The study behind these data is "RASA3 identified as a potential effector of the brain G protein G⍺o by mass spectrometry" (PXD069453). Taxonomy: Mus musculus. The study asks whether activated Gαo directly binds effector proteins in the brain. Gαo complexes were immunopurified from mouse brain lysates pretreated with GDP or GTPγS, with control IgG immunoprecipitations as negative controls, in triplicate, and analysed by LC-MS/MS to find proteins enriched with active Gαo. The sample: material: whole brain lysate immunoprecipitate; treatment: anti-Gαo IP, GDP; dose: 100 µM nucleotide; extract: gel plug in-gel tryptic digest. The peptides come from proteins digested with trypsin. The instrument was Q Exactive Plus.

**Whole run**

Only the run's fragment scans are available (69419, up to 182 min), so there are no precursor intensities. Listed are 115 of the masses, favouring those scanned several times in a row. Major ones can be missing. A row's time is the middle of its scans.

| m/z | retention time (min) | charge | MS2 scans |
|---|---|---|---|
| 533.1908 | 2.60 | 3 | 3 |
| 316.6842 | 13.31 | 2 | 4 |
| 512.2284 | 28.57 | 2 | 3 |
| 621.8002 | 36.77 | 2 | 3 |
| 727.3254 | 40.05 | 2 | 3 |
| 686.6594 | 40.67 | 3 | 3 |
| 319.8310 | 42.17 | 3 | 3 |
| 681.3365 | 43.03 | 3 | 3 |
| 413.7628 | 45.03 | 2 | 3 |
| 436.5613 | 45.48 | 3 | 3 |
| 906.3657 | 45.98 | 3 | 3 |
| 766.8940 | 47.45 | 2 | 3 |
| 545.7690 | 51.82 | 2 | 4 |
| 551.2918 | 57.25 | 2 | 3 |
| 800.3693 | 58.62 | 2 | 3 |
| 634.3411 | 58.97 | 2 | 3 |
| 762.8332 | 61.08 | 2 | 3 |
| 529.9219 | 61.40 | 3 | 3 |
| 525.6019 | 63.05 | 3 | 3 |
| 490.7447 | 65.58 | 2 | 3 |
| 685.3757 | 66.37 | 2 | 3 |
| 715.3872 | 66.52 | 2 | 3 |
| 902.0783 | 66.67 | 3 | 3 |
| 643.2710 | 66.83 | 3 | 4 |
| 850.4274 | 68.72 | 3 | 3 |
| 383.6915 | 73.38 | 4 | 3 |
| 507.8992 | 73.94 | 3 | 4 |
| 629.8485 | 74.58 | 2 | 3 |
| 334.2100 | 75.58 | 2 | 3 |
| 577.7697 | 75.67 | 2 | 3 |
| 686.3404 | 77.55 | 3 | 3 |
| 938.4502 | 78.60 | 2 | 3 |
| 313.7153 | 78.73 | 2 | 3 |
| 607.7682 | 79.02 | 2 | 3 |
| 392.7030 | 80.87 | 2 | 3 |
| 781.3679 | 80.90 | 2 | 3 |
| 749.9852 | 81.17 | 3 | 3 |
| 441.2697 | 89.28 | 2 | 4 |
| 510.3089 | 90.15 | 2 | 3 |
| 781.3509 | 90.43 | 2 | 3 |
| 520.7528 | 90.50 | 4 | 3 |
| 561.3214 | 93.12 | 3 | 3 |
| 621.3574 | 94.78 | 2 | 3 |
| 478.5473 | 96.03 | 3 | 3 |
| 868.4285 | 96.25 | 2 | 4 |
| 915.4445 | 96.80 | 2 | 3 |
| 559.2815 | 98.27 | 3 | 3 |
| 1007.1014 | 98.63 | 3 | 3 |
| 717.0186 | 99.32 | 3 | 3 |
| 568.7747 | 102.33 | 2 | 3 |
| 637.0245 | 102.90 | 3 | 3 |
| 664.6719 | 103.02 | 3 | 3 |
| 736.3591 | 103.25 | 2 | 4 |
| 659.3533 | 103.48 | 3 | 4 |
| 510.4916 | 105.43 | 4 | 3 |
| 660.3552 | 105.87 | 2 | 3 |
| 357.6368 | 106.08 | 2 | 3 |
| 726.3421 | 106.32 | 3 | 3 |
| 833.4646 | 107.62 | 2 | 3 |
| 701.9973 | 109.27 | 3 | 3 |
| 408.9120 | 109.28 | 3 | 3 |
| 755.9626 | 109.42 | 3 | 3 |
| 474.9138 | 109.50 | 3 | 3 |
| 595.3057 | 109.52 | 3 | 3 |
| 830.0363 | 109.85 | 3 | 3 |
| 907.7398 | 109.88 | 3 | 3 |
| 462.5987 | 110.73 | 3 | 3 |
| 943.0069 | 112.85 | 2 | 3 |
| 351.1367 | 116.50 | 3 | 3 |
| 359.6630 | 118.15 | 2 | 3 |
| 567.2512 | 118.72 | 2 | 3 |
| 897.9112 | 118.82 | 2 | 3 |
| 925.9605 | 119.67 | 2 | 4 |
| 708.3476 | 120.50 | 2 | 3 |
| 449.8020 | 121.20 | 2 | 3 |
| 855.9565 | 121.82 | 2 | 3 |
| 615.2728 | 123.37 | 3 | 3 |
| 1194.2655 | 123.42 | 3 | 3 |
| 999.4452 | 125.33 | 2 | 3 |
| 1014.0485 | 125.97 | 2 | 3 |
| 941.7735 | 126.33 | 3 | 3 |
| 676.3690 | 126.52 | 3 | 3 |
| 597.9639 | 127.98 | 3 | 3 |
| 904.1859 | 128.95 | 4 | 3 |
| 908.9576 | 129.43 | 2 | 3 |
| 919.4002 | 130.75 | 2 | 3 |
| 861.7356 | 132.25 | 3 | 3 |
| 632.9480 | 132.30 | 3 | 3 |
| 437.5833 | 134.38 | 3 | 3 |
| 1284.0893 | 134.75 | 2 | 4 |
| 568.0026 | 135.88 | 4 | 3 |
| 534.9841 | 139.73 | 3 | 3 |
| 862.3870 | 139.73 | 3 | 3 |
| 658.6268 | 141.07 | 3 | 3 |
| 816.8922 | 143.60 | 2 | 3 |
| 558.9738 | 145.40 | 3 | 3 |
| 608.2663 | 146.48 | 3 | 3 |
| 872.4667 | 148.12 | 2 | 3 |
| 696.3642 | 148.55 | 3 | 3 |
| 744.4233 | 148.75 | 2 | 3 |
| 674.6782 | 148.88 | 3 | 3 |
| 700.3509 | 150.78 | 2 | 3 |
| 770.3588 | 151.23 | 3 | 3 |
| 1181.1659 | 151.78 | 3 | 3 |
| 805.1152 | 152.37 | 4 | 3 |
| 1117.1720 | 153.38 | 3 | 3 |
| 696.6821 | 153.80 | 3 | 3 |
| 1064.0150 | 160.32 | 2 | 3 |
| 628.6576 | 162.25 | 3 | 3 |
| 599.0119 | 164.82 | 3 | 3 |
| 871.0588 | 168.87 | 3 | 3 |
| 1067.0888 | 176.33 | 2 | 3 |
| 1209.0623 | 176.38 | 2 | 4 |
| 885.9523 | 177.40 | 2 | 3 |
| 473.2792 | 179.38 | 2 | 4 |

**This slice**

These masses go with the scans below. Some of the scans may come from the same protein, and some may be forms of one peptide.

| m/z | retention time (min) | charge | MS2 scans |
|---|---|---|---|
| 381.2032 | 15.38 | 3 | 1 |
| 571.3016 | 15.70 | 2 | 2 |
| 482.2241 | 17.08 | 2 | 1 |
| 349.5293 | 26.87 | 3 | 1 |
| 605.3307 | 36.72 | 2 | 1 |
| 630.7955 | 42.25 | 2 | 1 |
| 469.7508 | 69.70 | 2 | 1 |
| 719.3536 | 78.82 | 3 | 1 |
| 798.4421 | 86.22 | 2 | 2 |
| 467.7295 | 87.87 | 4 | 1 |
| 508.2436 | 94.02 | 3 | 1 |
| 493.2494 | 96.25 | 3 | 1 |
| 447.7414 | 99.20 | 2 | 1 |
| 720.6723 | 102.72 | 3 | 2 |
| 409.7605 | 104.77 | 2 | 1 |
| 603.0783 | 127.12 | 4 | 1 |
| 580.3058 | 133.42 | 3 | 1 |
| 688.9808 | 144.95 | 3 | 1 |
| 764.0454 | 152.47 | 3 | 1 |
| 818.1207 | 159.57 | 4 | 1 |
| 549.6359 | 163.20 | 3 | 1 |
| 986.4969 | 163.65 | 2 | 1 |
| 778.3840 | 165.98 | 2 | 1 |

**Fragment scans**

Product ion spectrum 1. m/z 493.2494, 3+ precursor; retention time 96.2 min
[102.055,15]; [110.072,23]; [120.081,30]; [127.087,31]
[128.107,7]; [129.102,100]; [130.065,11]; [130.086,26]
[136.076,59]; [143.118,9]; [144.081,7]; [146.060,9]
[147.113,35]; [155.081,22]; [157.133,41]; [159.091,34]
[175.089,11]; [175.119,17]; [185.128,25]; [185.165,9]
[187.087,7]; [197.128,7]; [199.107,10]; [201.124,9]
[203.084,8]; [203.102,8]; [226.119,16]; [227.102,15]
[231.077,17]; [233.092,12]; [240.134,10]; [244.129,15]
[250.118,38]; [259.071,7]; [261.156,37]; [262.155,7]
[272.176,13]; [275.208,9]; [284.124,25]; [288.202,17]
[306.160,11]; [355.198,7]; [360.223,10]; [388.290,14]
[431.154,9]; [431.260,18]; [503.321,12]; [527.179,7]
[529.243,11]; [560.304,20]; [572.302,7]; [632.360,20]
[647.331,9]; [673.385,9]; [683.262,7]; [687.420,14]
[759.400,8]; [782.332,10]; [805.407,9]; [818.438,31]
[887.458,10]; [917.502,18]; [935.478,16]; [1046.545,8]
Best hit: NYGPEVWEDIKK
Reliability: 0.99
Protein: Guanylate cyclase soluble subunit beta-1 (Gucy1b1, O54865)
Identified fragments:
[102.055,15] immonium E; [110.072,23] n/a; [120.081,30] n/a; [127.087,31] n/a
[128.107,7] n/a; [129.102,100] y1-18; [130.065,11] n/a; [130.086,26] y1-17
[136.076,59] immonium Y; [143.118,9] n/a; [144.081,7] n/a; [146.060,9] n/a
[147.113,35] y1; [155.081,22] n/a; [157.133,41] n/a; [159.091,34] immonium W
[175.089,11] n/a; [175.119,17] n/a; [185.128,25] n/a; [185.165,9] n/a
[187.087,7] n/a; [197.128,7] n/a; [199.107,10] n/a; [201.124,9] n/a
[203.084,8] n/a; [203.102,8] n/a; [226.119,16] n/a; [227.102,15] n/a
[231.077,17] n/a; [233.092,12] n/a; [240.134,10] n/a; [244.129,15] n/a
[250.118,38] a2; [259.071,7] n/a; [261.156,37] n/a; [262.155,7] n/a
[272.176,13] n/a; [275.208,9] y2; [284.124,25] int. GPE; [288.202,17] n/a
[306.160,11] n/a; [355.198,7] n/a; [360.223,10] n/a; [388.290,14] y3
[431.154,9] int. WED; [431.260,18] n/a; [503.321,12] y4; [527.179,7] n/a
[529.243,11] n/a; [560.304,20] n/a; [572.302,7] y9^2; [632.360,20] y5
[647.331,9] n/a; [673.385,9] n/a; [683.262,7] n/a; [687.420,14] n/a
[759.400,8] n/a; [782.332,10] n/a; [805.407,9] n/a; [818.438,31] y6
[887.458,10] n/a; [917.502,18] y7; [935.478,16] n/a; [1046.545,8] y8

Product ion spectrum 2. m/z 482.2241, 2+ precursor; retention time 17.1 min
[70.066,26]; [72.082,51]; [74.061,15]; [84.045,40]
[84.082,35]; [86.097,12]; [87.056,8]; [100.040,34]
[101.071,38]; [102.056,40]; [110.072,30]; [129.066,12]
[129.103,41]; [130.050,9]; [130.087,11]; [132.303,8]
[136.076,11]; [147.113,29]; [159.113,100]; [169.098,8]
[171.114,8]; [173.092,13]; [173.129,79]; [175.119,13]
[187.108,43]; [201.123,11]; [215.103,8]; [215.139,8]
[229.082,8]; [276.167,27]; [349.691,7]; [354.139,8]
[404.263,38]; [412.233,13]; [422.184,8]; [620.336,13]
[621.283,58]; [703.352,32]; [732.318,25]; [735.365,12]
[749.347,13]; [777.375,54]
Best hit: [Acetyl]-GEDTDTRK
Reliability: 0.70
Protein: Serine/threonine-protein phosphatase 2A 55 kDa regulatory subunit B gamma isoform (Ppp2r2c, Q8BG02), if the peptide is right
Identified fragments:
[70.066,26] n/a; [72.082,51] n/a; [74.061,15] immonium T; [84.045,40] immonium E-18
[84.082,35] immonium K-17; [86.097,12] n/a; [87.056,8] n/a; [100.040,34] b1
[101.071,38] n/a; [102.056,40] immonium E; [110.072,30] n/a; [129.066,12] n/a
[129.103,41] y1-18; [130.050,9] n/a; [130.087,11] y1-17; [132.303,8] n/a
[136.076,11] n/a; [147.113,29] y1; [159.113,100] n/a; [169.098,8] n/a
[171.114,8] n/a; [173.092,13] n/a; [173.129,79] n/a; [175.119,13] n/a
[187.108,43] n/a; [201.123,11] n/a; [215.103,8] n/a; [215.139,8] n/a
[229.082,8] b2; [276.167,27] n/a; [349.691,7] n/a; [354.139,8] n/a
[404.263,38] y3; [412.233,13] n/a; [422.184,8] n/a; [620.336,13] y5
[621.283,58] n/a; [703.352,32] n/a; [732.318,25] n/a; [735.365,12] y6
[749.347,13] n/a; [777.375,54] n/a

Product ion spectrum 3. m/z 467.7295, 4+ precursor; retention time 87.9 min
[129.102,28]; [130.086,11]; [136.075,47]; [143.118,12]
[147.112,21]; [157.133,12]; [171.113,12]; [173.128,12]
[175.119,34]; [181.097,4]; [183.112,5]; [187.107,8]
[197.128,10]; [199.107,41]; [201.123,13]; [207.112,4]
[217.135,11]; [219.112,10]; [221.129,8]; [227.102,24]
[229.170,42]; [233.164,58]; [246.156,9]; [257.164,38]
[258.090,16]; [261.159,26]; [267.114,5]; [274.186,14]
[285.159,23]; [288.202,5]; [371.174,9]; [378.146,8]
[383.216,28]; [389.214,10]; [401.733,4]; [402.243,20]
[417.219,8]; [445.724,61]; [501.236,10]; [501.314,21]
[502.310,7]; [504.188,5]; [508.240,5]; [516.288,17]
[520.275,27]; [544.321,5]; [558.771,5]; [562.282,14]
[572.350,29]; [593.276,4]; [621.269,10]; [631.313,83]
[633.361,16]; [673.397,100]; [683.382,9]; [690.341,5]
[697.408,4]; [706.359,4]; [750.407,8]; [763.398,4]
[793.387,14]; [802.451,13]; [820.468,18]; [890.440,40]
Best hit: YMTVSGLPEPC[Carbamidomethyl]IHHAR
Reliability: 0.99
Protein: Guanylate cyclase soluble subunit beta-1 (Gucy1b1, O54865)
Identified fragments:
[129.102,28] n/a; [130.086,11] n/a; [136.075,47] immonium Y; [143.118,12] n/a
[147.112,21] n/a; [157.133,12] n/a; [171.113,12] n/a; [173.128,12] n/a
[175.119,34] y1; [181.097,4] n/a; [183.112,5] n/a; [187.107,8] n/a
[197.128,10] n/a; [199.107,41] n/a; [201.123,13] n/a; [207.112,4] n/a
[217.135,11] n/a; [219.112,10] n/a; [221.129,8] n/a; [227.102,24] n/a
[229.170,42] n/a; [233.164,58] n/a; [246.156,9] y2; [257.164,38] n/a
[258.090,16] n/a; [261.159,26] n/a; [267.114,5] a2; [274.186,14] n/a
[285.159,23] n/a; [288.202,5] n/a; [371.174,9] int. PC[Carbamidomethyl]I; [378.146,8] b3-18
[383.216,28] y3; [389.214,10] n/a; [401.733,4] n/a; [402.243,20] n/a
[417.219,8] n/a; [445.724,61] y7^2; [501.236,10] y8-18^2; [501.314,21] n/a
[502.310,7] n/a; [504.188,5] n/a; [508.240,5] n/a; [516.288,17] n/a
[520.275,27] y4; [544.321,5] n/a; [558.771,5] y9^2; [562.282,14] n/a
[572.350,29] n/a; [593.276,4] n/a; [621.269,10] b6-18; [631.313,83] n/a
[633.361,16] y5; [673.397,100] n/a; [683.382,9] n/a; [690.341,5] n/a
[697.408,4] n/a; [706.359,4] n/a; [750.407,8] n/a; [763.398,4] n/a
[793.387,14] y6; [802.451,13] n/a; [820.468,18] n/a; [890.440,40] y7
Probably co-isolated: IFTAVLNR [z=2] - b2 261.16, y3 402.24, y4 501.31, y5 572.35, y6 673.40, y7 820.47

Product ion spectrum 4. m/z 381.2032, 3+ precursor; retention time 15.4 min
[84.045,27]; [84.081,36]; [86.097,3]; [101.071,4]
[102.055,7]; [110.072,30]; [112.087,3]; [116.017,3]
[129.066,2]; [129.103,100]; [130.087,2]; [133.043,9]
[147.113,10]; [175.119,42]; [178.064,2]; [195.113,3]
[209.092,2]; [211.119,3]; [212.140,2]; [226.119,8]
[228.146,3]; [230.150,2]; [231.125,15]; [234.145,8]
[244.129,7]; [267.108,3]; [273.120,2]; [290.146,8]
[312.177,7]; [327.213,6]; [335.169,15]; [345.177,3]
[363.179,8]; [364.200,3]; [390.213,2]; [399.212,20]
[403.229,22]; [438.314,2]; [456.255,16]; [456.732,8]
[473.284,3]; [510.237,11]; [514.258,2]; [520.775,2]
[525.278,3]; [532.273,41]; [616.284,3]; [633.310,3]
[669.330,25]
Best hit: TKDKHEIDR
Reliability: 0.99
Protein: Beta-adrenergic receptor kinase 1 (Grk2, Q99MK8) (or a close relative)
Identified fragments:
[84.045,27] immonium E-18; [84.081,36] immonium K-17; [86.097,3] immonium L/I; [101.071,4] n/a
[102.055,7] immonium E; [110.072,30] immonium H; [112.087,3] immonium R-17; [116.017,3] n/a
[129.066,2] n/a; [129.103,100] n/a; [130.087,2] n/a; [133.043,9] n/a
[147.113,10] n/a; [175.119,42] y1; [178.064,2] n/a; [195.113,3] n/a
[209.092,2] n/a; [211.119,3] n/a; [212.140,2] b2-18; [226.119,8] n/a
[228.146,3] n/a; [230.150,2] b2; [231.125,15] n/a; [234.145,8] n/a
[244.129,7] int. KD; [267.108,3] int. HE; [273.120,2] y2-17; [290.146,8] y2
[312.177,7] n/a; [327.213,6] n/a; [335.169,15] y5^2; [345.177,3] b3
[363.179,8] n/a; [364.200,3] n/a; [390.213,2] y6-18^2; [399.212,20] n/a
[403.229,22] y3; [438.314,2] n/a; [456.255,16] n/a; [456.732,8] y7^2
[473.284,3] n/a; [510.237,11] n/a; [514.258,2] y4-18; [520.775,2] y8^2
[525.278,3] n/a; [532.273,41] y4; [616.284,3] n/a; [633.310,3] n/a
[669.330,25] y5
Probably co-isolated: ARVEC[Carbamidomethyl]QSHR [z=3] - b2 228.15, y2 312.18, b3 327.21, y3 399.21, b4 456.26, b5 616.28

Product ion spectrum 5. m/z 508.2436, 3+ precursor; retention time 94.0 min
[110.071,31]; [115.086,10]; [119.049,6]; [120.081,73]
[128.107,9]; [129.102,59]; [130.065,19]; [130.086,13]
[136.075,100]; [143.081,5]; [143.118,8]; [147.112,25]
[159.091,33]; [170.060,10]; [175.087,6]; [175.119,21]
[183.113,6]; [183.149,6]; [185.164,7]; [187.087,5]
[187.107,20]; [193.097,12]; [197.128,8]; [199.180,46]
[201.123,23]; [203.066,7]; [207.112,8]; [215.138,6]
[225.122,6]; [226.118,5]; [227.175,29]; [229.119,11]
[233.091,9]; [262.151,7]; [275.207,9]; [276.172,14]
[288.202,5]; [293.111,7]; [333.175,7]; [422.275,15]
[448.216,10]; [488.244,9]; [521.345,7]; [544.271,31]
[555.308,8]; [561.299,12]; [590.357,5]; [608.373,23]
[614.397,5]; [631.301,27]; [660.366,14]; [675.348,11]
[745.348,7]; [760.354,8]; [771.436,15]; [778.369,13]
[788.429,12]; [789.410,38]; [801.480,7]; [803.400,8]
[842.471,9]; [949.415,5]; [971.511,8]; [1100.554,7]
Best hit: DKDISWFSPNGEK
Reliability: 0.90
Protein: Neural cell adhesion molecule 1 (Ncam1, P13595)
Identified fragments:
[110.071,31] n/a; [115.086,10] n/a; [119.049,6] n/a; [120.081,73] immonium F
[128.107,9] n/a; [129.102,59] y1-18; [130.065,19] n/a; [130.086,13] y1-17
[136.075,100] n/a; [143.081,5] n/a; [143.118,8] n/a; [147.112,25] y1
[159.091,33] immonium W; [170.060,10] n/a; [175.087,6] n/a; [175.119,21] n/a
[183.113,6] n/a; [183.149,6] n/a; [185.164,7] n/a; [187.087,5] n/a
[187.107,20] n/a; [193.097,12] n/a; [197.128,8] n/a; [199.180,46] n/a
[201.123,23] n/a; [203.066,7] n/a; [207.112,8] n/a; [215.138,6] n/a
[225.122,6] n/a; [226.118,5] b2-18; [227.175,29] n/a; [229.119,11] n/a
[233.091,9] n/a; [262.151,7] n/a; [275.207,9] n/a; [276.172,14] n/a
[288.202,5] n/a; [293.111,7] n/a; [333.175,7] y3; [422.275,15] n/a
[448.216,10] n/a; [488.244,9] n/a; [521.345,7] n/a; [544.271,31] y5
[555.308,8] n/a; [561.299,12] n/a; [590.357,5] n/a; [608.373,23] n/a
[614.397,5] n/a; [631.301,27] y6; [660.366,14] n/a; [675.348,11] n/a
[745.348,7] b6; [760.354,8] y7-18; [771.436,15] n/a; [778.369,13] y7
[788.429,12] n/a; [789.410,38] n/a; [801.480,7] n/a; [803.400,8] n/a
[842.471,9] n/a; [949.415,5] n/a; [971.511,8] n/a; [1100.554,7] n/a

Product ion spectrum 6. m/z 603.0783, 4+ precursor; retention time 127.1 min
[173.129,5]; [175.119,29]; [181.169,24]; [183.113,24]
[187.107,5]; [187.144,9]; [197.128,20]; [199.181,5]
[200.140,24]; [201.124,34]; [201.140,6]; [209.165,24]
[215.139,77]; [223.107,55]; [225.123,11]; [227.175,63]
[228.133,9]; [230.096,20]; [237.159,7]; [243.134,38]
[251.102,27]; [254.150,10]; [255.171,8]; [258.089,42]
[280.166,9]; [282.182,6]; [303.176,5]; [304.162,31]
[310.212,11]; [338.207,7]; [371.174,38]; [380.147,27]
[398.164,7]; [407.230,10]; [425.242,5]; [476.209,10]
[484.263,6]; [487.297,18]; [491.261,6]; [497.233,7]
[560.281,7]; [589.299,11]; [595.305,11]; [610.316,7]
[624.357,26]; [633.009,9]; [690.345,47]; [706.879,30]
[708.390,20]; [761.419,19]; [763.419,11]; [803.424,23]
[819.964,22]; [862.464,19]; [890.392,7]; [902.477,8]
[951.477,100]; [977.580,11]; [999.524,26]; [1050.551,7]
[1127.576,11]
Best hit: ELISAPC[Carbamidomethyl]LISVVQHTHHAIQR
Reliability: 0.99
Protein: G protein-regulated inducer of neurite outgrowth 3 (Gprin3, Q8BWS5)
Identified fragments:
[173.129,5] n/a; [175.119,29] y1; [181.169,24] n/a; [183.113,24] n/a
[187.107,5] n/a; [187.144,9] n/a; [197.128,20] n/a; [199.181,5] n/a
[200.140,24] n/a; [201.124,34] n/a; [201.140,6] n/a; [209.165,24] n/a
[215.139,77] a2; [223.107,55] n/a; [225.123,11] b2-18; [227.175,63] n/a
[228.133,9] n/a; [230.096,20] n/a; [237.159,7] n/a; [243.134,38] b2
[251.102,27] n/a; [254.150,10] n/a; [255.171,8] n/a; [258.089,42] n/a
[280.166,9] n/a; [282.182,6] n/a; [303.176,5] y2; [304.162,31] n/a
[310.212,11] n/a; [338.207,7] b3-18; [371.174,38] int. PC[Carbamidomethyl]L; [380.147,27] n/a
[398.164,7] n/a; [407.230,10] n/a; [425.242,5] b4-18; [476.209,10] n/a
[484.263,6] n/a; [487.297,18] y4; [491.261,6] y8-18^2; [497.233,7] n/a
[560.281,7] n/a; [589.299,11] n/a; [595.305,11] n/a; [610.316,7] n/a
[624.357,26] y5; [633.009,9] n/a; [690.345,47] n/a; [706.879,30] y12^2
[708.390,20] n/a; [761.419,19] y6; [763.419,11] y13^2; [803.424,23] n/a
[819.964,22] y14^2; [862.464,19] y7; [890.392,7] n/a; [902.477,8] n/a
[951.477,100] n/a; [977.580,11] n/a; [999.524,26] y8; [1050.551,7] n/a
[1127.576,11] y9

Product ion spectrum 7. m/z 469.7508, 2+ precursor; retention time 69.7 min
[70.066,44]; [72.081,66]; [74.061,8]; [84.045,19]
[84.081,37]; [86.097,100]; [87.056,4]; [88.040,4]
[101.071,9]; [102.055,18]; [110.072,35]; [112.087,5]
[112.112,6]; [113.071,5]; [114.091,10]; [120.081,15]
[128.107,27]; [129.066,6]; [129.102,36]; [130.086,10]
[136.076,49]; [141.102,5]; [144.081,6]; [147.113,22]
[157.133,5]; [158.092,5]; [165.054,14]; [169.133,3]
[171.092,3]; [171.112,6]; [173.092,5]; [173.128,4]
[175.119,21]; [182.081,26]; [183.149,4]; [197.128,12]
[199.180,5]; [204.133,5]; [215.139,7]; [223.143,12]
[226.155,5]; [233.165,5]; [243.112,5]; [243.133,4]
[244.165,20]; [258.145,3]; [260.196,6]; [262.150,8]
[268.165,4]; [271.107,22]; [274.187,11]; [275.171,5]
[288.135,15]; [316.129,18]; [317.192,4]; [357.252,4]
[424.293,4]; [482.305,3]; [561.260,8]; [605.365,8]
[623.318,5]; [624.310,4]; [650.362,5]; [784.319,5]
Best hit: unidentified

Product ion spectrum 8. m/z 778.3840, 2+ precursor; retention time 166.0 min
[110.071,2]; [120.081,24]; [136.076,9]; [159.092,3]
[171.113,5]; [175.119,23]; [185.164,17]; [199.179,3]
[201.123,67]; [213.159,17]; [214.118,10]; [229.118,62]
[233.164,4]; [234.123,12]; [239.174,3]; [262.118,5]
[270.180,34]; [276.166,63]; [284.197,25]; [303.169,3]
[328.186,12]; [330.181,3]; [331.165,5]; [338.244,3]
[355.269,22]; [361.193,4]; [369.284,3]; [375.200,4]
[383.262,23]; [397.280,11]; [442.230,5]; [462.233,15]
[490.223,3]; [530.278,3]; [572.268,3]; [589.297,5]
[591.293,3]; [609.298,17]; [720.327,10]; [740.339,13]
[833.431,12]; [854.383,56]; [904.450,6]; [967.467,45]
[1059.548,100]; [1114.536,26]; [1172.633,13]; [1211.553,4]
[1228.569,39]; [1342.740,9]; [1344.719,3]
Best hit: DLVNFINMFADTR
Reliability: 0.99
Protein: E3 ubiquitin-protein ligase HECW1 (Hecw1, Q8K4P8)
Identified fragments:
[110.071,2] n/a; [120.081,24] immonium F; [136.076,9] n/a; [159.092,3] n/a
[171.113,5] n/a; [175.119,23] y1; [185.164,17] int. LV-28; [199.179,3] n/a
[201.123,67] a2; [213.159,17] int. LV; [214.118,10] int. VN; [229.118,62] b2
[233.164,4] n/a; [234.123,12] int. NF-28; [239.174,3] n/a; [262.118,5] int. NF
[270.180,34] n/a; [276.166,63] y2; [284.197,25] n/a; [303.169,3] n/a
[328.186,12] b3; [330.181,3] n/a; [331.165,5] n/a; [338.244,3] n/a
[355.269,22] n/a; [361.193,4] n/a; [369.284,3] n/a; [375.200,4] int. NFI
[383.262,23] n/a; [397.280,11] n/a; [442.230,5] b4; [462.233,15] y4
[490.223,3] n/a; [530.278,3] n/a; [572.268,3] b5-17; [589.297,5] b5
[591.293,3] y5-18; [609.298,17] y5; [720.327,10] n/a; [740.339,13] y6
[833.431,12] n/a; [854.383,56] y7; [904.450,6] n/a; [967.467,45] y8
[1059.548,100] n/a; [1114.536,26] y9; [1172.633,13] n/a; [1211.553,4] y10-17
[1228.569,39] y10; [1342.740,9] n/a; [1344.719,3] n/a

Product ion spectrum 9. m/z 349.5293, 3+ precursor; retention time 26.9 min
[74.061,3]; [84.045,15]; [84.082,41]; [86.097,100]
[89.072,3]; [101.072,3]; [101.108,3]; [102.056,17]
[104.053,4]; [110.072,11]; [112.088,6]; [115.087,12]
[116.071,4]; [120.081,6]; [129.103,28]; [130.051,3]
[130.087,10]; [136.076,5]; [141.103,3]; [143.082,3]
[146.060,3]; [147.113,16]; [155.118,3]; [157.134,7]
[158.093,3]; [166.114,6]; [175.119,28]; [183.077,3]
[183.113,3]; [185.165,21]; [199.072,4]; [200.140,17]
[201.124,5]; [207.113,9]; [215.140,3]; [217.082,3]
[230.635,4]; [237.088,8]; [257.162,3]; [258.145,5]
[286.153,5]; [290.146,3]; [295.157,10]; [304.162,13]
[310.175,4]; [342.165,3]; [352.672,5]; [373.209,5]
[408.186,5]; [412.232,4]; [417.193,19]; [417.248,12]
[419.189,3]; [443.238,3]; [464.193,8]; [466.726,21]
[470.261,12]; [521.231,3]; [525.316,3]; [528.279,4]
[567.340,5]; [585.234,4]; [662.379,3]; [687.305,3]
Best hit: AAIEHLHQK
Reliability: 0.99
Protein: Transmembrane and coiled-coil domains protein 2 (Tmcc2, Q80W04)
Identified fragments:
[74.061,3] y1^2; [84.045,15] immonium E-18; [84.082,41] immonium K-17; [86.097,100] immonium L/I
[89.072,3] n/a; [101.072,3] immonium Q; [101.108,3] immonium K; [102.056,17] immonium E
[104.053,4] n/a; [110.072,11] immonium H; [112.088,6] n/a; [115.087,12] a2
[116.071,4] n/a; [120.081,6] n/a; [129.103,28] y1-18; [130.051,3] n/a
[130.087,10] y1-17; [136.076,5] n/a; [141.103,3] n/a; [143.082,3] b2
[146.060,3] n/a; [147.113,16] y1; [155.118,3] n/a; [157.134,7] n/a
[158.093,3] n/a; [166.114,6] n/a; [175.119,28] n/a; [183.077,3] n/a
[183.113,3] n/a; [185.165,21] n/a; [199.072,4] n/a; [200.140,17] n/a
[201.124,5] n/a; [207.113,9] n/a; [215.140,3] n/a; [217.082,3] n/a
[230.635,4] n/a; [237.088,8] n/a; [257.162,3] y2-18; [258.145,5] y2-17
[286.153,5] n/a; [290.146,3] n/a; [295.157,10] n/a; [304.162,13] n/a
[310.175,4] n/a; [342.165,3] n/a; [352.672,5] n/a; [373.209,5] n/a
[408.186,5] n/a; [412.232,4] y3; [417.193,19] n/a; [417.248,12] n/a
[419.189,3] n/a; [443.238,3] n/a; [464.193,8] n/a; [466.726,21] n/a
[470.261,12] n/a; [521.231,3] n/a; [525.316,3] y4; [528.279,4] n/a
[567.340,5] n/a; [585.234,4] n/a; [662.379,3] y5; [687.305,3] n/a

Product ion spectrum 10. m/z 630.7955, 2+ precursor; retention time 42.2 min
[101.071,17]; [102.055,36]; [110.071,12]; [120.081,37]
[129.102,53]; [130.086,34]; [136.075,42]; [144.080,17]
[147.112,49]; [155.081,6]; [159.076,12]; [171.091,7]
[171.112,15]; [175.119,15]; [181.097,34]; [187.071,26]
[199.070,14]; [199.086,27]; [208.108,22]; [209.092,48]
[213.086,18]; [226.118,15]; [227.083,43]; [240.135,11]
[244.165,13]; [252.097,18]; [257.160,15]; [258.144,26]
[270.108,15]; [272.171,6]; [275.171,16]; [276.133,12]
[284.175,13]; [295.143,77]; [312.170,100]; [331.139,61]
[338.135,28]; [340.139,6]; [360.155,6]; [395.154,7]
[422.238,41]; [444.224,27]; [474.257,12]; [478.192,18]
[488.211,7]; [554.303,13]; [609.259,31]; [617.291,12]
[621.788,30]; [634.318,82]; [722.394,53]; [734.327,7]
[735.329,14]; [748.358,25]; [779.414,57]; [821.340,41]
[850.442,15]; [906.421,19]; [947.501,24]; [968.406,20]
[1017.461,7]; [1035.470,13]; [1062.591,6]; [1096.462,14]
Best hit: QPEGTNPDFQK
Reliability: 0.99
Protein: G protein-regulated inducer of neurite outgrowth 3 (Gprin3, Q8BWS5)
Identified fragments:
[101.071,17] a1; [102.055,36] immonium E; [110.071,12] n/a; [120.081,37] immonium F
[129.102,53] y1-18; [130.086,34] y1-17; [136.075,42] n/a; [144.080,17] n/a
[147.112,49] y1; [155.081,6] n/a; [159.076,12] n/a; [171.091,7] n/a
[171.112,15] n/a; [175.119,15] n/a; [181.097,34] n/a; [187.071,26] n/a
[199.070,14] n/a; [199.086,27] n/a; [208.108,22] b2-18; [209.092,48] b2-17
[213.086,18] n/a; [226.118,15] b2; [227.083,43] n/a; [240.135,11] n/a
[244.165,13] n/a; [252.097,18] n/a; [257.160,15] y2-18; [258.144,26] y2-17
[270.108,15] n/a; [272.171,6] n/a; [275.171,16] y2; [276.133,12] n/a
[284.175,13] n/a; [295.143,77] n/a; [312.170,100] n/a; [331.139,61] n/a
[338.135,28] b3-17; [340.139,6] n/a; [360.155,6] int. PDF; [395.154,7] b4-17
[422.238,41] y3; [444.224,27] n/a; [474.257,12] n/a; [478.192,18] n/a
[488.211,7] int. PDFQ; [554.303,13] n/a; [609.259,31] b6-18; [617.291,12] y5-17
[621.788,30] prec-18^2; [634.318,82] y5; [722.394,53] n/a; [734.327,7] n/a
[735.329,14] n/a; [748.358,25] y6; [779.414,57] n/a; [821.340,41] b8-18
[850.442,15] n/a; [906.421,19] y8; [947.501,24] n/a; [968.406,20] b9-18
[1017.461,7] y9-18; [1035.470,13] y9; [1062.591,6] n/a; [1096.462,14] b10-18

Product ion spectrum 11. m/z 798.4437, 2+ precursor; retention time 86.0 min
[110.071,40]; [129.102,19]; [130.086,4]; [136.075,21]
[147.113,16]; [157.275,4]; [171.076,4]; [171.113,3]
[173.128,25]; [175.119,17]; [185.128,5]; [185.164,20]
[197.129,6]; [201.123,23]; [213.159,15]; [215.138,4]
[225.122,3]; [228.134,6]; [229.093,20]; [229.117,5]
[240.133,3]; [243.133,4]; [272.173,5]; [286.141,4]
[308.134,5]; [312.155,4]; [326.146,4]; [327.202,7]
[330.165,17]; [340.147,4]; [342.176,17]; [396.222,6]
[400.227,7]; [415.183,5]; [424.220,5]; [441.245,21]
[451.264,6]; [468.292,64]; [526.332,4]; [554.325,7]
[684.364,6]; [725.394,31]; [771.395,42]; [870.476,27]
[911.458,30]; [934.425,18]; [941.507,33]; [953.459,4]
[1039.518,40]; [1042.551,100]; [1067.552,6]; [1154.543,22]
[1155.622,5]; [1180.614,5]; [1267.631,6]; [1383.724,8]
Best hit: VINNITAVSSEPPVR
Reliability: 0.99
Protein: G protein-regulated inducer of neurite outgrowth 3 (Gprin3, Q8BWS5)
Identified fragments:
[110.071,40] n/a; [129.102,19] n/a; [130.086,4] n/a; [136.075,21] n/a
[147.113,16] n/a; [157.275,4] n/a; [171.076,4] n/a; [171.113,3] int. AV
[173.128,25] n/a; [175.119,17] y1; [185.128,5] n/a; [185.164,20] a2
[197.129,6] int. PV; [201.123,23] n/a; [213.159,15] b2; [215.138,4] int. IT
[225.122,3] n/a; [228.134,6] int. IN; [229.093,20] int. NN; [229.117,5] n/a
[240.133,3] n/a; [243.133,4] n/a; [272.173,5] n/a; [286.141,4] n/a
[308.134,5] n/a; [312.155,4] n/a; [326.146,4] n/a; [327.202,7] b3
[330.165,17] n/a; [340.147,4] n/a; [342.176,17] int. INN; [396.222,6] n/a
[400.227,7] n/a; [415.183,5] n/a; [424.220,5] b4-17; [441.245,21] b4
[451.264,6] y4-17; [468.292,64] y4; [526.332,4] a5; [554.325,7] b5
[684.364,6] y6; [725.394,31] n/a; [771.395,42] y7; [870.476,27] y8
[911.458,30] n/a; [934.425,18] n/a; [941.507,33] y9; [953.459,4] n/a
[1039.518,40] n/a; [1042.551,100] y10; [1067.552,6] n/a; [1154.543,22] n/a
[1155.622,5] y11; [1180.614,5] n/a; [1267.631,6] n/a; [1383.724,8] y13

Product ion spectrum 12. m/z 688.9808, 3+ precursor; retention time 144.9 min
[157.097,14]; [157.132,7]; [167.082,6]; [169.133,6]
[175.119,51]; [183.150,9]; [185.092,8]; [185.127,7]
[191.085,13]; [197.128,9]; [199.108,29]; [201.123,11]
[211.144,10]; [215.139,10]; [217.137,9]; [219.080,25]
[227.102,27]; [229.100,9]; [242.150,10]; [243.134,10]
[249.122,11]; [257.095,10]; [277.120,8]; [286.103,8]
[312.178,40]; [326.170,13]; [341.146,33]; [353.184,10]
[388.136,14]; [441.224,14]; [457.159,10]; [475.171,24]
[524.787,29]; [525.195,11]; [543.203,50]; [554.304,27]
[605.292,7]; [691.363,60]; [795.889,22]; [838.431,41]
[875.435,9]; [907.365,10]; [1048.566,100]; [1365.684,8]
Best hit: C[Pyro-carbamidomethyl]LMSPENSDPLFHLEHR
Reliability: 0.75
Protein: Guanylate cyclase soluble subunit beta-1 (Gucy1b1, O54865), if the peptide is right
Identified fragments:
[157.097,14] int. SP-28; [157.132,7] n/a; [167.082,6] int. SP-18; [169.133,6] n/a
[175.119,51] y1; [183.150,9] int. PL-28; [185.092,8] int. SP; [185.127,7] n/a
[191.085,13] int. MS-28; [197.128,9] n/a; [199.108,29] int. PE-28; [201.123,11] n/a
[211.144,10] int. PL; [215.139,10] int. LE-28; [217.137,9] n/a; [219.080,25] int. MS
[227.102,27] int. PE; [229.100,9] a2; [242.150,10] n/a; [243.134,10] int. LE
[249.122,11] n/a; [257.095,10] b2; [277.120,8] n/a; [286.103,8] n/a
[312.178,40] y2; [326.170,13] int. DPL; [341.146,33] int. PEN; [353.184,10] n/a
[388.136,14] b3; [441.224,14] y3; [457.159,10] b4-18; [475.171,24] b4
[524.787,29] y8^2; [525.195,11] n/a; [543.203,50] int. PENSD; [554.304,27] y4
[605.292,7] n/a; [691.363,60] y5; [795.889,22] y13^2; [838.431,41] y6
[875.435,9] n/a; [907.365,10] n/a; [1048.566,100] y8; [1365.684,8] n/a

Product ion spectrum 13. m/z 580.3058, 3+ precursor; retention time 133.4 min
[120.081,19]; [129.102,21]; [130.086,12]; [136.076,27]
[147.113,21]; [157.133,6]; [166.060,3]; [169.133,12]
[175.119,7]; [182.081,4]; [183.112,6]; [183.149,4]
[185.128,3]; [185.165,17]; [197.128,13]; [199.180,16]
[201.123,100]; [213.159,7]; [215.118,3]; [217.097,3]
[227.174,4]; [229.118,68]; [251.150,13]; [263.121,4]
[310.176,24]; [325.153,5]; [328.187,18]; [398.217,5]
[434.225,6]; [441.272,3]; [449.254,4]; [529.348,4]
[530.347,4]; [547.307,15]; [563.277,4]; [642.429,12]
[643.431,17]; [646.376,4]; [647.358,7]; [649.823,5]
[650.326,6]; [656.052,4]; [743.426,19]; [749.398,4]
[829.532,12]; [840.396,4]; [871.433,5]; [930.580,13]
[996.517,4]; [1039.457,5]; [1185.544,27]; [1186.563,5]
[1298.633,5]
Best hit: DLVLLGEQFREEYK
Reliability: 0.99
Protein: Guanylate cyclase soluble subunit beta-1 (Gucy1b1, O54865)
Identified fragments:
[120.081,19] immonium F; [129.102,21] y1-18; [130.086,12] y1-17; [136.076,27] immonium Y
[147.113,21] y1; [157.133,6] n/a; [166.060,3] n/a; [169.133,12] n/a
[175.119,7] n/a; [182.081,4] n/a; [183.112,6] n/a; [183.149,4] n/a
[185.128,3] n/a; [185.165,17] int. LV-28; [197.128,13] n/a; [199.180,16] int. LL-28
[201.123,100] a2; [213.159,7] int. LV; [215.118,3] n/a; [217.097,3] n/a
[227.174,4] int. LL; [229.118,68] b2; [251.150,13] n/a; [263.121,4] n/a
[310.176,24] y2; [325.153,5] n/a; [328.187,18] b3; [398.217,5] n/a
[434.225,6] n/a; [441.272,3] b4; [449.254,4] n/a; [529.348,4] n/a
[530.347,4] n/a; [547.307,15] n/a; [563.277,4] n/a; [642.429,12] n/a
[643.431,17] n/a; [646.376,4] n/a; [647.358,7] n/a; [649.823,5] y10^2
[650.326,6] y10^2 isotope; [656.052,4] n/a; [743.426,19] n/a; [749.398,4] n/a
[829.532,12] n/a; [840.396,4] n/a; [871.433,5] y6; [930.580,13] n/a
[996.517,4] n/a; [1039.457,5] n/a; [1185.544,27] y9; [1186.563,5] n/a
[1298.633,5] y10

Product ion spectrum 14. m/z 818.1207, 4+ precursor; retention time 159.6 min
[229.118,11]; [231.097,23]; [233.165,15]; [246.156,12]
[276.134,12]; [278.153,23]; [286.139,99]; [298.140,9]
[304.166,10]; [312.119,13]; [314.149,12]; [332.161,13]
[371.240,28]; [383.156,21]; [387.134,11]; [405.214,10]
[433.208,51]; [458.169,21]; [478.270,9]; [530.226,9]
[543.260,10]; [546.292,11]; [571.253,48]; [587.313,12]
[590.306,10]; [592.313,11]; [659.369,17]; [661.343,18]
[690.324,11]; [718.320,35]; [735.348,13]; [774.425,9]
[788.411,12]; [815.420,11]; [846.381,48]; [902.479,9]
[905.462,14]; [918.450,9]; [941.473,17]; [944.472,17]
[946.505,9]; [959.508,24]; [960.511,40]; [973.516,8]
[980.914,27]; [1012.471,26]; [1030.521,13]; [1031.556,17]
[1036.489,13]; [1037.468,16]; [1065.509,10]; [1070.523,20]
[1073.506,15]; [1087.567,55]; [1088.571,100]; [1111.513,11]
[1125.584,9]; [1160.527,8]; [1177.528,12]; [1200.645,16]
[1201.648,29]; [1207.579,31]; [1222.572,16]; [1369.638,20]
Best hit: unknown

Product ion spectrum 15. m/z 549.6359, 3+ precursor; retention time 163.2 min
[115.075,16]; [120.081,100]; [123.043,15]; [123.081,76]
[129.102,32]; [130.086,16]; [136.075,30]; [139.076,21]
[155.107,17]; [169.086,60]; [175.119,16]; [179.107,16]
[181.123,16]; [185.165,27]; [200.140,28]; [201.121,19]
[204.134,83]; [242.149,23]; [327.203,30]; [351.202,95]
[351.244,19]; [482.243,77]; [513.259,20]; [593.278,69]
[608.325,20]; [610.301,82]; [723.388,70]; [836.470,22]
Best hit: VLNLNAGEILQMFGK
Reliability: 0.99
Protein: Guanylate cyclase soluble subunit beta-1 (Gucy1b1, O54865)
Identified fragments:
[115.075,16] n/a; [120.081,100] immonium F; [123.043,15] n/a; [123.081,76] n/a
[129.102,32] y1-18; [130.086,16] y1-17; [136.075,30] n/a; [139.076,21] n/a
[155.107,17] n/a; [169.086,60] n/a; [175.119,16] n/a; [179.107,16] n/a
[181.123,16] n/a; [185.165,27] a2; [200.140,28] n/a; [201.121,19] n/a
[204.134,83] y2; [242.149,23] int. LQ; [327.203,30] b3; [351.202,95] y3
[351.244,19] n/a; [482.243,77] y4; [513.259,20] n/a; [593.278,69] y5-17
[608.325,20] n/a; [610.301,82] y5; [723.388,70] y6; [836.470,22] y7

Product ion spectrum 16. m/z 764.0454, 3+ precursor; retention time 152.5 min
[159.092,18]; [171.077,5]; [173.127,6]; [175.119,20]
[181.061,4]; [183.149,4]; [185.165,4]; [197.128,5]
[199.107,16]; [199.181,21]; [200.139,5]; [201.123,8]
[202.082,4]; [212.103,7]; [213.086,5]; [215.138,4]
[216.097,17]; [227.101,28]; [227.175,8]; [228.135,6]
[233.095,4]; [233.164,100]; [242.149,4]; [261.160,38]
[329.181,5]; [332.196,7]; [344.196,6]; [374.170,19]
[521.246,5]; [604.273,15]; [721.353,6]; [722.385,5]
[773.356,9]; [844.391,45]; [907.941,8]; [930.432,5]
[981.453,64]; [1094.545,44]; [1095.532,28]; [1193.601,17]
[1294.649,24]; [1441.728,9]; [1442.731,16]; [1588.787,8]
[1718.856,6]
Best hit: FITNPEFFTVLHANYSAYR
Reliability: 0.99
Protein: E3 ubiquitin-protein ligase HECW1 (Hecw1, Q8K4P8)
Identified fragments:
[159.092,18] n/a; [171.077,5] n/a; [173.127,6] int. TV-28; [175.119,20] y1
[181.061,4] n/a; [183.149,4] n/a; [185.165,4] n/a; [197.128,5] int. IT-18
[199.107,16] int. PE-28; [199.181,21] n/a; [200.139,5] n/a; [201.123,8] int. TV
[202.082,4] n/a; [212.103,7] int. NP; [213.086,5] n/a; [215.138,4] int. IT
[216.097,17] int. TN; [227.101,28] int. PE; [227.175,8] n/a; [228.135,6] n/a
[233.095,4] n/a; [233.164,100] a2; [242.149,4] n/a; [261.160,38] b2
[329.181,5] int. ITN; [332.196,7] n/a; [344.196,6] b3-18; [374.170,19] int. PEF
[521.246,5] n/a; [604.273,15] n/a; [721.353,6] y12^2; [722.385,5] n/a
[773.356,9] y6; [844.391,45] y7; [907.941,8] y15^2; [930.432,5] n/a
[981.453,64] y8; [1094.545,44] y9; [1095.532,28] n/a; [1193.601,17] y10
[1294.649,24] y11; [1441.728,9] y12; [1442.731,16] n/a; [1588.787,8] y13
[1718.856,6] n/a

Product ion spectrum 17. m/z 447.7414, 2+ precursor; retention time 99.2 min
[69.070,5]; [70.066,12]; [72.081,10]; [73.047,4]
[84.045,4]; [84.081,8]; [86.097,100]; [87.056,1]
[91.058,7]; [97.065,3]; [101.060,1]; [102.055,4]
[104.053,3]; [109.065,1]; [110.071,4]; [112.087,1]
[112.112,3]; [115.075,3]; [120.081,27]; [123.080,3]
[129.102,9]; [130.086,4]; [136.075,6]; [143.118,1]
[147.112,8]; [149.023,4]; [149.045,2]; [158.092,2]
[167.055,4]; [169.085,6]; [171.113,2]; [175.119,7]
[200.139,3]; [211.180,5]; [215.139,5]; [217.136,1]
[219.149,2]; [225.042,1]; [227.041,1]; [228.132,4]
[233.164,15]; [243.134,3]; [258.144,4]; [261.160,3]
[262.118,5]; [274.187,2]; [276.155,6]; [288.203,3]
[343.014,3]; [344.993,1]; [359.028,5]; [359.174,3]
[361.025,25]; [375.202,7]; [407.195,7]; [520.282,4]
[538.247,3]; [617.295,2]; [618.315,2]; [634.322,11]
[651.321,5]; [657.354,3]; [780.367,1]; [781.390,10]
Best hit: IFNLMEK
Reliability: 0.99
Protein: Regulator of G-protein signaling 4 (Rgs4, Q5D078)
Identified fragments:
[69.070,5] n/a; [70.066,12] n/a; [72.081,10] n/a; [73.047,4] n/a
[84.045,4] immonium E-18; [84.081,8] immonium K-17; [86.097,100] immonium L/I; [87.056,1] immonium N
[91.058,7] n/a; [97.065,3] n/a; [101.060,1] n/a; [102.055,4] immonium E
[104.053,3] immonium M; [109.065,1] n/a; [110.071,4] n/a; [112.087,1] n/a
[112.112,3] n/a; [115.075,3] n/a; [120.081,27] immonium F; [123.080,3] n/a
[129.102,9] y1-18; [130.086,4] y1-17; [136.075,6] n/a; [143.118,1] n/a
[147.112,8] y1; [149.023,4] n/a; [149.045,2] n/a; [158.092,2] n/a
[167.055,4] n/a; [169.085,6] n/a; [171.113,2] n/a; [175.119,7] n/a
[200.139,3] int. NL-28; [211.180,5] n/a; [215.139,5] n/a; [217.136,1] n/a
[219.149,2] n/a; [225.042,1] n/a; [227.041,1] n/a; [228.132,4] int. NL
[233.164,15] a2; [243.134,3] n/a; [258.144,4] y2-18; [261.160,3] b2
[262.118,5] int. FN; [274.187,2] n/a; [276.155,6] y2; [288.203,3] n/a
[343.014,3] n/a; [344.993,1] n/a; [359.028,5] n/a; [359.174,3] int. NLM
[361.025,25] n/a; [375.202,7] b3; [407.195,7] y3; [520.282,4] y4
[538.247,3] n/a; [617.295,2] y5-17; [618.315,2] n/a; [634.322,11] y5
[651.321,5] n/a; [657.354,3] n/a; [780.367,1] n/a; [781.390,10] y6

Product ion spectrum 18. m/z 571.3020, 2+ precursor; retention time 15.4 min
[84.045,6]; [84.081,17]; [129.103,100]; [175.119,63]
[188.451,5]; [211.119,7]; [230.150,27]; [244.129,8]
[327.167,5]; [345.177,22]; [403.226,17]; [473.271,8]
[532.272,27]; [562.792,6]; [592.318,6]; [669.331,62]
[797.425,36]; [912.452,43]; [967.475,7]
The same neutral mass as scan 4, at another charge and at about the same time. Recurring here: scan 4's b2, b3, y1, y3, y4 and y5.
Best hit: TKDKHEIDR
Reliability: 0.99
Protein: Beta-adrenergic receptor kinase 1 (Grk2, Q99MK8) (or a close relative)
Identified fragments:
[84.045,6] immonium E-18; [84.081,17] immonium K-17; [129.103,100] n/a; [175.119,63] y1
[188.451,5] n/a; [211.119,7] n/a; [230.150,27] b2; [244.129,8] int. KD
[327.167,5] b3-18; [345.177,22] b3; [403.226,17] y3; [473.271,8] b4
[532.272,27] y4; [562.792,6] prec-17^2; [592.318,6] b5-18; [669.331,62] y5
[797.425,36] y6; [912.452,43] y7; [967.475,7] b8

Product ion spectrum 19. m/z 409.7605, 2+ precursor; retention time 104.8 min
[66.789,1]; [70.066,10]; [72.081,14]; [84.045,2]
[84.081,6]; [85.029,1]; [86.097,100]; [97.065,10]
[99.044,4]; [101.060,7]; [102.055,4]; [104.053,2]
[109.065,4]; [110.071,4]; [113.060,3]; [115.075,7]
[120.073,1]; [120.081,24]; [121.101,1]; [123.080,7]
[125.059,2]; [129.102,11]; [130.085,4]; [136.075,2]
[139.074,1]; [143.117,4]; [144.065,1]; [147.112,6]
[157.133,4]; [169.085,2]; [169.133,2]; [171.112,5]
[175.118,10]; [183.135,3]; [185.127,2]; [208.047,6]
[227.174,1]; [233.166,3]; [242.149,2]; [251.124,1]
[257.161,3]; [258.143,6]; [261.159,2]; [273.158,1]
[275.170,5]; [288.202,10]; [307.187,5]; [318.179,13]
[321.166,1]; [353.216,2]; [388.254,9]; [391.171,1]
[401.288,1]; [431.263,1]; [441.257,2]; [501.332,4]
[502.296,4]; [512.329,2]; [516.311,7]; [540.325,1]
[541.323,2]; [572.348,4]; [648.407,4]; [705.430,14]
Best hit: LGFLLQK
Reliability: 0.99
Protein: Regulator of G-protein signaling 4 (Rgs4, Q5D078)
Identified fragments:
[66.789,1] n/a; [70.066,10] n/a; [72.081,14] n/a; [84.045,2] immonium Q-17
[84.081,6] immonium K-17; [85.029,1] n/a; [86.097,100] immonium L/I; [97.065,10] n/a
[99.044,4] n/a; [101.060,7] n/a; [102.055,4] n/a; [104.053,2] n/a
[109.065,4] n/a; [110.071,4] n/a; [113.060,3] n/a; [115.075,7] n/a
[120.073,1] n/a; [120.081,24] immonium F; [121.101,1] n/a; [123.080,7] n/a
[125.059,2] n/a; [129.102,11] y1-18; [130.085,4] y1-17; [136.075,2] n/a
[139.074,1] n/a; [143.117,4] a2; [144.065,1] n/a; [147.112,6] y1
[157.133,4] n/a; [169.085,2] n/a; [169.133,2] n/a; [171.112,5] b2
[175.118,10] n/a; [183.135,3] n/a; [185.127,2] n/a; [208.047,6] n/a
[227.174,1] int. LL; [233.166,3] int. FL-28; [242.149,2] int. LQ; [251.124,1] n/a
[257.161,3] y2-18; [258.143,6] y2-17; [261.159,2] int. FL; [273.158,1] n/a
[275.170,5] y2; [288.202,10] n/a; [307.187,5] n/a; [318.179,13] b3
[321.166,1] n/a; [353.216,2] y6^2; [388.254,9] y3; [391.171,1] n/a
[401.288,1] n/a; [431.263,1] b4; [441.257,2] n/a; [501.332,4] y4
[502.296,4] n/a; [512.329,2] n/a; [516.311,7] n/a; [540.325,1] n/a
[541.323,2] n/a; [572.348,4] n/a; [648.407,4] y5; [705.430,14] y6

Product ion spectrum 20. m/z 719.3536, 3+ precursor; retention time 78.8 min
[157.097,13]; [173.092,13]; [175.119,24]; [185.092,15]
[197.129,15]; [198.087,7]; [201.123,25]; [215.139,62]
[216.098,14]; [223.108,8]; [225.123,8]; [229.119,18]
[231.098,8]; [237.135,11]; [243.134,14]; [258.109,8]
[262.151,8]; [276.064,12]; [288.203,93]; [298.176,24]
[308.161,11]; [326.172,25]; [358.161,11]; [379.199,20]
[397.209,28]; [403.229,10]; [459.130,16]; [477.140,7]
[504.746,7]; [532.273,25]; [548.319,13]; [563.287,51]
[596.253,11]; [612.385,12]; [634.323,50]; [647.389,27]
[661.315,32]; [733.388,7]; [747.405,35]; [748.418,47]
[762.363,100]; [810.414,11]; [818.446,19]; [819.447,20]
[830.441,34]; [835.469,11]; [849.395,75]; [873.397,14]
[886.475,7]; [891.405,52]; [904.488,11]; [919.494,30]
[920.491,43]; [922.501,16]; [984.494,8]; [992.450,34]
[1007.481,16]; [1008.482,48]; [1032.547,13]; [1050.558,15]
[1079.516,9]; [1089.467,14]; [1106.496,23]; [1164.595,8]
Best hit: SPLIHVTSSQNTETEEDLR
Reliability: 0.99
Protein: G protein-regulated inducer of neurite outgrowth 3 (Gprin3, Q8BWS5)
Identified fragments:
[157.097,13] a2; [173.092,13] n/a; [175.119,24] y1; [185.092,15] b2
[197.129,15] n/a; [198.087,7] n/a; [201.123,25] n/a; [215.139,62] n/a
[216.098,14] n/a; [223.108,8] n/a; [225.123,8] n/a; [229.119,18] n/a
[231.098,8] n/a; [237.135,11] n/a; [243.134,14] n/a; [258.109,8] n/a
[262.151,8] n/a; [276.064,12] n/a; [288.203,93] y2; [298.176,24] b3
[308.161,11] n/a; [326.172,25] n/a; [358.161,11] int. EDL; [379.199,20] n/a
[397.209,28] n/a; [403.229,10] y3; [459.130,16] n/a; [477.140,7] n/a
[504.746,7] n/a; [532.273,25] y4; [548.319,13] b5; [563.287,51] n/a
[596.253,11] n/a; [612.385,12] n/a; [634.323,50] n/a; [647.389,27] b6
[661.315,32] y5; [733.388,7] n/a; [747.405,35] n/a; [748.418,47] n/a
[762.363,100] y6; [810.414,11] n/a; [818.446,19] n/a; [819.447,20] n/a
[830.441,34] n/a; [835.469,11] b8; [849.395,75] n/a; [873.397,14] y15^2
[886.475,7] n/a; [891.405,52] y7; [904.488,11] b9-18; [919.494,30] n/a
[920.491,43] n/a; [922.501,16] b9; [984.494,8] n/a; [992.450,34] y8
[1007.481,16] n/a; [1008.482,48] n/a; [1032.547,13] b10-18; [1050.558,15] b10
[1079.516,9] n/a; [1089.467,14] y9-17; [1106.496,23] y9; [1164.595,8] b11

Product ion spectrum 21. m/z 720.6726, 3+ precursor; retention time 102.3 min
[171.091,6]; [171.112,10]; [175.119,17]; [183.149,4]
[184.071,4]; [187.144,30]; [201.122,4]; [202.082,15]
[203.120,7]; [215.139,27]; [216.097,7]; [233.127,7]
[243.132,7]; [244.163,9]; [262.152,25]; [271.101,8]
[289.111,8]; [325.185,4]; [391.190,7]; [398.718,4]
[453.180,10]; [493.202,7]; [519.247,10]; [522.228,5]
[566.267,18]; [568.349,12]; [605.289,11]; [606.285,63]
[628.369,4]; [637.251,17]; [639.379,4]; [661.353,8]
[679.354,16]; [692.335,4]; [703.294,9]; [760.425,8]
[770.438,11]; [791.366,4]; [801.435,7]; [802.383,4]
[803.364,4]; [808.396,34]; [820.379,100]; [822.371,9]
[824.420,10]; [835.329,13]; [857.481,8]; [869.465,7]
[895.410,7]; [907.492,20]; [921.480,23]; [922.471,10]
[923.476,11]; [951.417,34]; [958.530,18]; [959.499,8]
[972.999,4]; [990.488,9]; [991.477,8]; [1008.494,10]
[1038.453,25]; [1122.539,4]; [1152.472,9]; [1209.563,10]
Best hit: GSGNHLLELSNSMVDSQESR
Reliability: 0.99
Protein: G protein-regulated inducer of neurite outgrowth 3 (Gprin3, Q8BWS5)
Identified fragments:
[171.091,6] n/a; [171.112,10] n/a; [175.119,17] y1; [183.149,4] n/a
[184.071,4] b3-18; [187.144,30] n/a; [201.122,4] int. LS; [202.082,15] b3
[203.120,7] n/a; [215.139,27] int. LE-28; [216.097,7] int. SQ; [233.127,7] n/a
[243.132,7] int. LE; [244.163,9] n/a; [262.152,25] y2; [271.101,8] int. SNS-18
[289.111,8] int. SNS; [325.185,4] n/a; [391.190,7] y3; [398.718,4] n/a
[453.180,10] b5; [493.202,7] n/a; [519.247,10] y4; [522.228,5] n/a
[566.267,18] b6; [568.349,12] n/a; [605.289,11] b12^2; [606.285,63] y5
[628.369,4] n/a; [637.251,17] n/a; [639.379,4] n/a; [661.353,8] b7-18
[679.354,16] b7; [692.335,4] n/a; [703.294,9] y6-18; [760.425,8] n/a
[770.438,11] n/a; [791.366,4] b8-17; [801.435,7] n/a; [802.383,4] y7-18
[803.364,4] y7-17; [808.396,34] b8; [820.379,100] y7; [822.371,9] n/a
[824.420,10] n/a; [835.329,13] n/a; [857.481,8] n/a; [869.465,7] n/a
[895.410,7] n/a; [907.492,20] n/a; [921.480,23] b9; [922.471,10] n/a
[923.476,11] n/a; [951.417,34] y8; [958.530,18] n/a; [959.499,8] n/a
[972.999,4] n/a; [990.488,9] b10-18; [991.477,8] b10-17; [1008.494,10] b10
[1038.453,25] y9; [1122.539,4] b11; [1152.472,9] n/a; [1209.563,10] b12

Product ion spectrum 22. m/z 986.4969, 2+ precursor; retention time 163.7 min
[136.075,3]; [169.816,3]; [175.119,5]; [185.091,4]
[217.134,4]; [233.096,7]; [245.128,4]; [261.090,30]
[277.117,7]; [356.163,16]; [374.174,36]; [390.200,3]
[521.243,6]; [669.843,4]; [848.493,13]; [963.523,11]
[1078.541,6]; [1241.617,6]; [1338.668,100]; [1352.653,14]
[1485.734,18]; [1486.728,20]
Best hit: EMLLFPYDDFQTAILR
Reliability: 0.99
Protein: Dedicator of cytokinesis protein 9 (Dock9, Q8BIK4)
Identified fragments:
[136.075,3] immonium Y; [169.816,3] n/a; [175.119,5] y1; [185.091,4] n/a
[217.134,4] int. FP-28; [233.096,7] a2; [245.128,4] int. FP; [261.090,30] b2
[277.117,7] n/a; [356.163,16] b3-18; [374.174,36] b3; [390.200,3] n/a
[521.243,6] n/a; [669.843,4] y11^2; [848.493,13] y7; [963.523,11] y8
[1078.541,6] y9; [1241.617,6] y10; [1338.668,100] y11; [1352.653,14] n/a
[1485.734,18] y12; [1486.728,20] y12 isotope

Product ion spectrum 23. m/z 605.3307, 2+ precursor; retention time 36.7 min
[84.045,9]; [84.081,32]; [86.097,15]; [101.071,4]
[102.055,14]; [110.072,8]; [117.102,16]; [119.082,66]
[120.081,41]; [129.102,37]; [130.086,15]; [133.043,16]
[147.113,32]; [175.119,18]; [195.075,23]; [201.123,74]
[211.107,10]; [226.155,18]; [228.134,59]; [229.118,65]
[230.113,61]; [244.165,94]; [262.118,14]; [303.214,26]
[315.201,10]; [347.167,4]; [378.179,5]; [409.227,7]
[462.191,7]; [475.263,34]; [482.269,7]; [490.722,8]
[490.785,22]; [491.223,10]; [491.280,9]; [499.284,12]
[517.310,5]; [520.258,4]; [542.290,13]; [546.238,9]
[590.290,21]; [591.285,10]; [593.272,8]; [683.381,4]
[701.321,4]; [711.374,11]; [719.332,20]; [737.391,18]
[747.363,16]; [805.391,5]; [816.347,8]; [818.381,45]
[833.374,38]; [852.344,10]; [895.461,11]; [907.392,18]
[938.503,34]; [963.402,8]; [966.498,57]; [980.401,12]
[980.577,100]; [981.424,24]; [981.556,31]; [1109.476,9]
Best hit: TQPVREPSAPK
Reliability: 0.99
Protein: Neural cell adhesion molecule 1 (Ncam1, P13595)
Identified fragments:
[84.045,9] immonium E-18; [84.081,32] immonium K-17; [86.097,15] n/a; [101.071,4] immonium Q
[102.055,14] immonium E; [110.072,8] n/a; [117.102,16] n/a; [119.082,66] n/a
[120.081,41] n/a; [129.102,37] y1-18; [130.086,15] y1-17; [133.043,16] n/a
[147.113,32] y1; [175.119,18] n/a; [195.075,23] n/a; [201.123,74] n/a
[211.107,10] n/a; [226.155,18] y2-18; [228.134,59] n/a; [229.118,65] n/a
[230.113,61] b2; [244.165,94] y2; [262.118,14] n/a; [303.214,26] n/a
[315.201,10] y3; [347.167,4] n/a; [378.179,5] n/a; [409.227,7] n/a
[462.191,7] n/a; [475.263,34] n/a; [482.269,7] int. PVRE; [490.722,8] n/a
[490.785,22] n/a; [491.223,10] n/a; [491.280,9] n/a; [499.284,12] y5
[517.310,5] n/a; [520.258,4] n/a; [542.290,13] n/a; [546.238,9] n/a
[590.290,21] n/a; [591.285,10] n/a; [593.272,8] n/a; [683.381,4] a6
[701.321,4] n/a; [711.374,11] b6; [719.332,20] n/a; [737.391,18] n/a
[747.363,16] n/a; [805.391,5] n/a; [816.347,8] n/a; [818.381,45] n/a
[833.374,38] n/a; [852.344,10] n/a; [895.461,11] b8; [907.392,18] n/a
[938.503,34] a9; [963.402,8] n/a; [966.498,57] b9; [980.401,12] n/a
[980.577,100] n/a; [981.424,24] n/a; [981.556,31] n/a; [1109.476,9] n/a

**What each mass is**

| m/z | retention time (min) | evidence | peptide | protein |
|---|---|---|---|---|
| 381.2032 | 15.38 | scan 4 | TKDKHEIDR | Grk2 (or a close relative) |
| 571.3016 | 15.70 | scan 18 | TKDKHEIDR | Grk2 (or a close relative) |
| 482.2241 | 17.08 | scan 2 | [Acetyl]-GEDTDTRK (uncertain) | Ppp2r2c, if the peptide is right |
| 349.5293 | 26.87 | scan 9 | AAIEHLHQK | Tmcc2 |
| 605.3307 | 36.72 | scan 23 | TQPVREPSAPK | Ncam1 |
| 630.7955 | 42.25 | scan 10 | QPEGTNPDFQK | Gprin3 |
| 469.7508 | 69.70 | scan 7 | unknown | - |
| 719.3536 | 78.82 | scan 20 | SPLIHVTSSQNTETEEDLR | Gprin3 |
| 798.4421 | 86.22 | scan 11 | VINNITAVSSEPPVR | Gprin3 |
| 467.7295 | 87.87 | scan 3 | YMTVSGLPEPC[Carbamidomethyl]IHHAR | Gucy1b1 |
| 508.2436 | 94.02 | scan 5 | DKDISWFSPNGEK | Ncam1 |
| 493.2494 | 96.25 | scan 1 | NYGPEVWEDIKK | Gucy1b1 |
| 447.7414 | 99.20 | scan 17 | IFNLMEK | Rgs4 |
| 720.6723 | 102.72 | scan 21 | GSGNHLLELSNSMVDSQESR | Gprin3 |
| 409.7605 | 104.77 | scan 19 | LGFLLQK | Rgs4 |
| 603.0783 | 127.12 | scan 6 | ELISAPC[Carbamidomethyl]LISVVQHTHHAIQR | Gprin3 |
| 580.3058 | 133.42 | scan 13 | DLVLLGEQFREEYK | Gucy1b1 |
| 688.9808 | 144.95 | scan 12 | C[Pyro-carbamidomethyl]LMSPENSDPLFHLEHR (uncertain) | Gucy1b1, if the peptide is right |
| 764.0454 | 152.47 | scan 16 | FITNPEFFTVLHANYSAYR | Hecw1 |
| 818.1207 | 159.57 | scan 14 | unknown | - |
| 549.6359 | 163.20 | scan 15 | VLNLNAGEILQMFGK | Gucy1b1 |
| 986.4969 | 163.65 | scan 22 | EMLLFPYDDFQTAILR | Dock9 |
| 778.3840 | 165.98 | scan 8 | DLVNFINMFADTR | Hecw1 |

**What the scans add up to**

- Scans 1, 3, 13 and 15: 4 peptides of Guanylate cyclase soluble subunit beta-1 (Gucy1b1, O54865). These scans cover residues 16-27, 58-72, 351-364 and 479-494 of its 620 residues. Scan 12 may belong here too.
- Scans 5 and 23: 2 peptides of Neural cell adhesion molecule 1 (Ncam1, P13595). These scans cover residues 49-61 and 596-606 of its 1115 residues.
- Scans 6, 10, 11, 20 and 21: 5 peptides of G protein-regulated inducer of neurite outgrowth 3 (Gprin3, Q8BWS5). These scans cover residues 118-138, 218-232, 358-377, 414-432 and 443-453 of its 763 residues.
- Scans 8 and 16: 2 peptides of E3 ubiquitin-protein ligase HECW1 (Hecw1, Q8K4P8). These scans cover residues 955-973 and 1003-1015 of its 1604 residues.
- Scans 17 and 19: 2 peptides of Regulator of G-protein signaling 4 (Rgs4, Q5D078). These scans cover residues 23-29 and 156-162 of its 205 residues.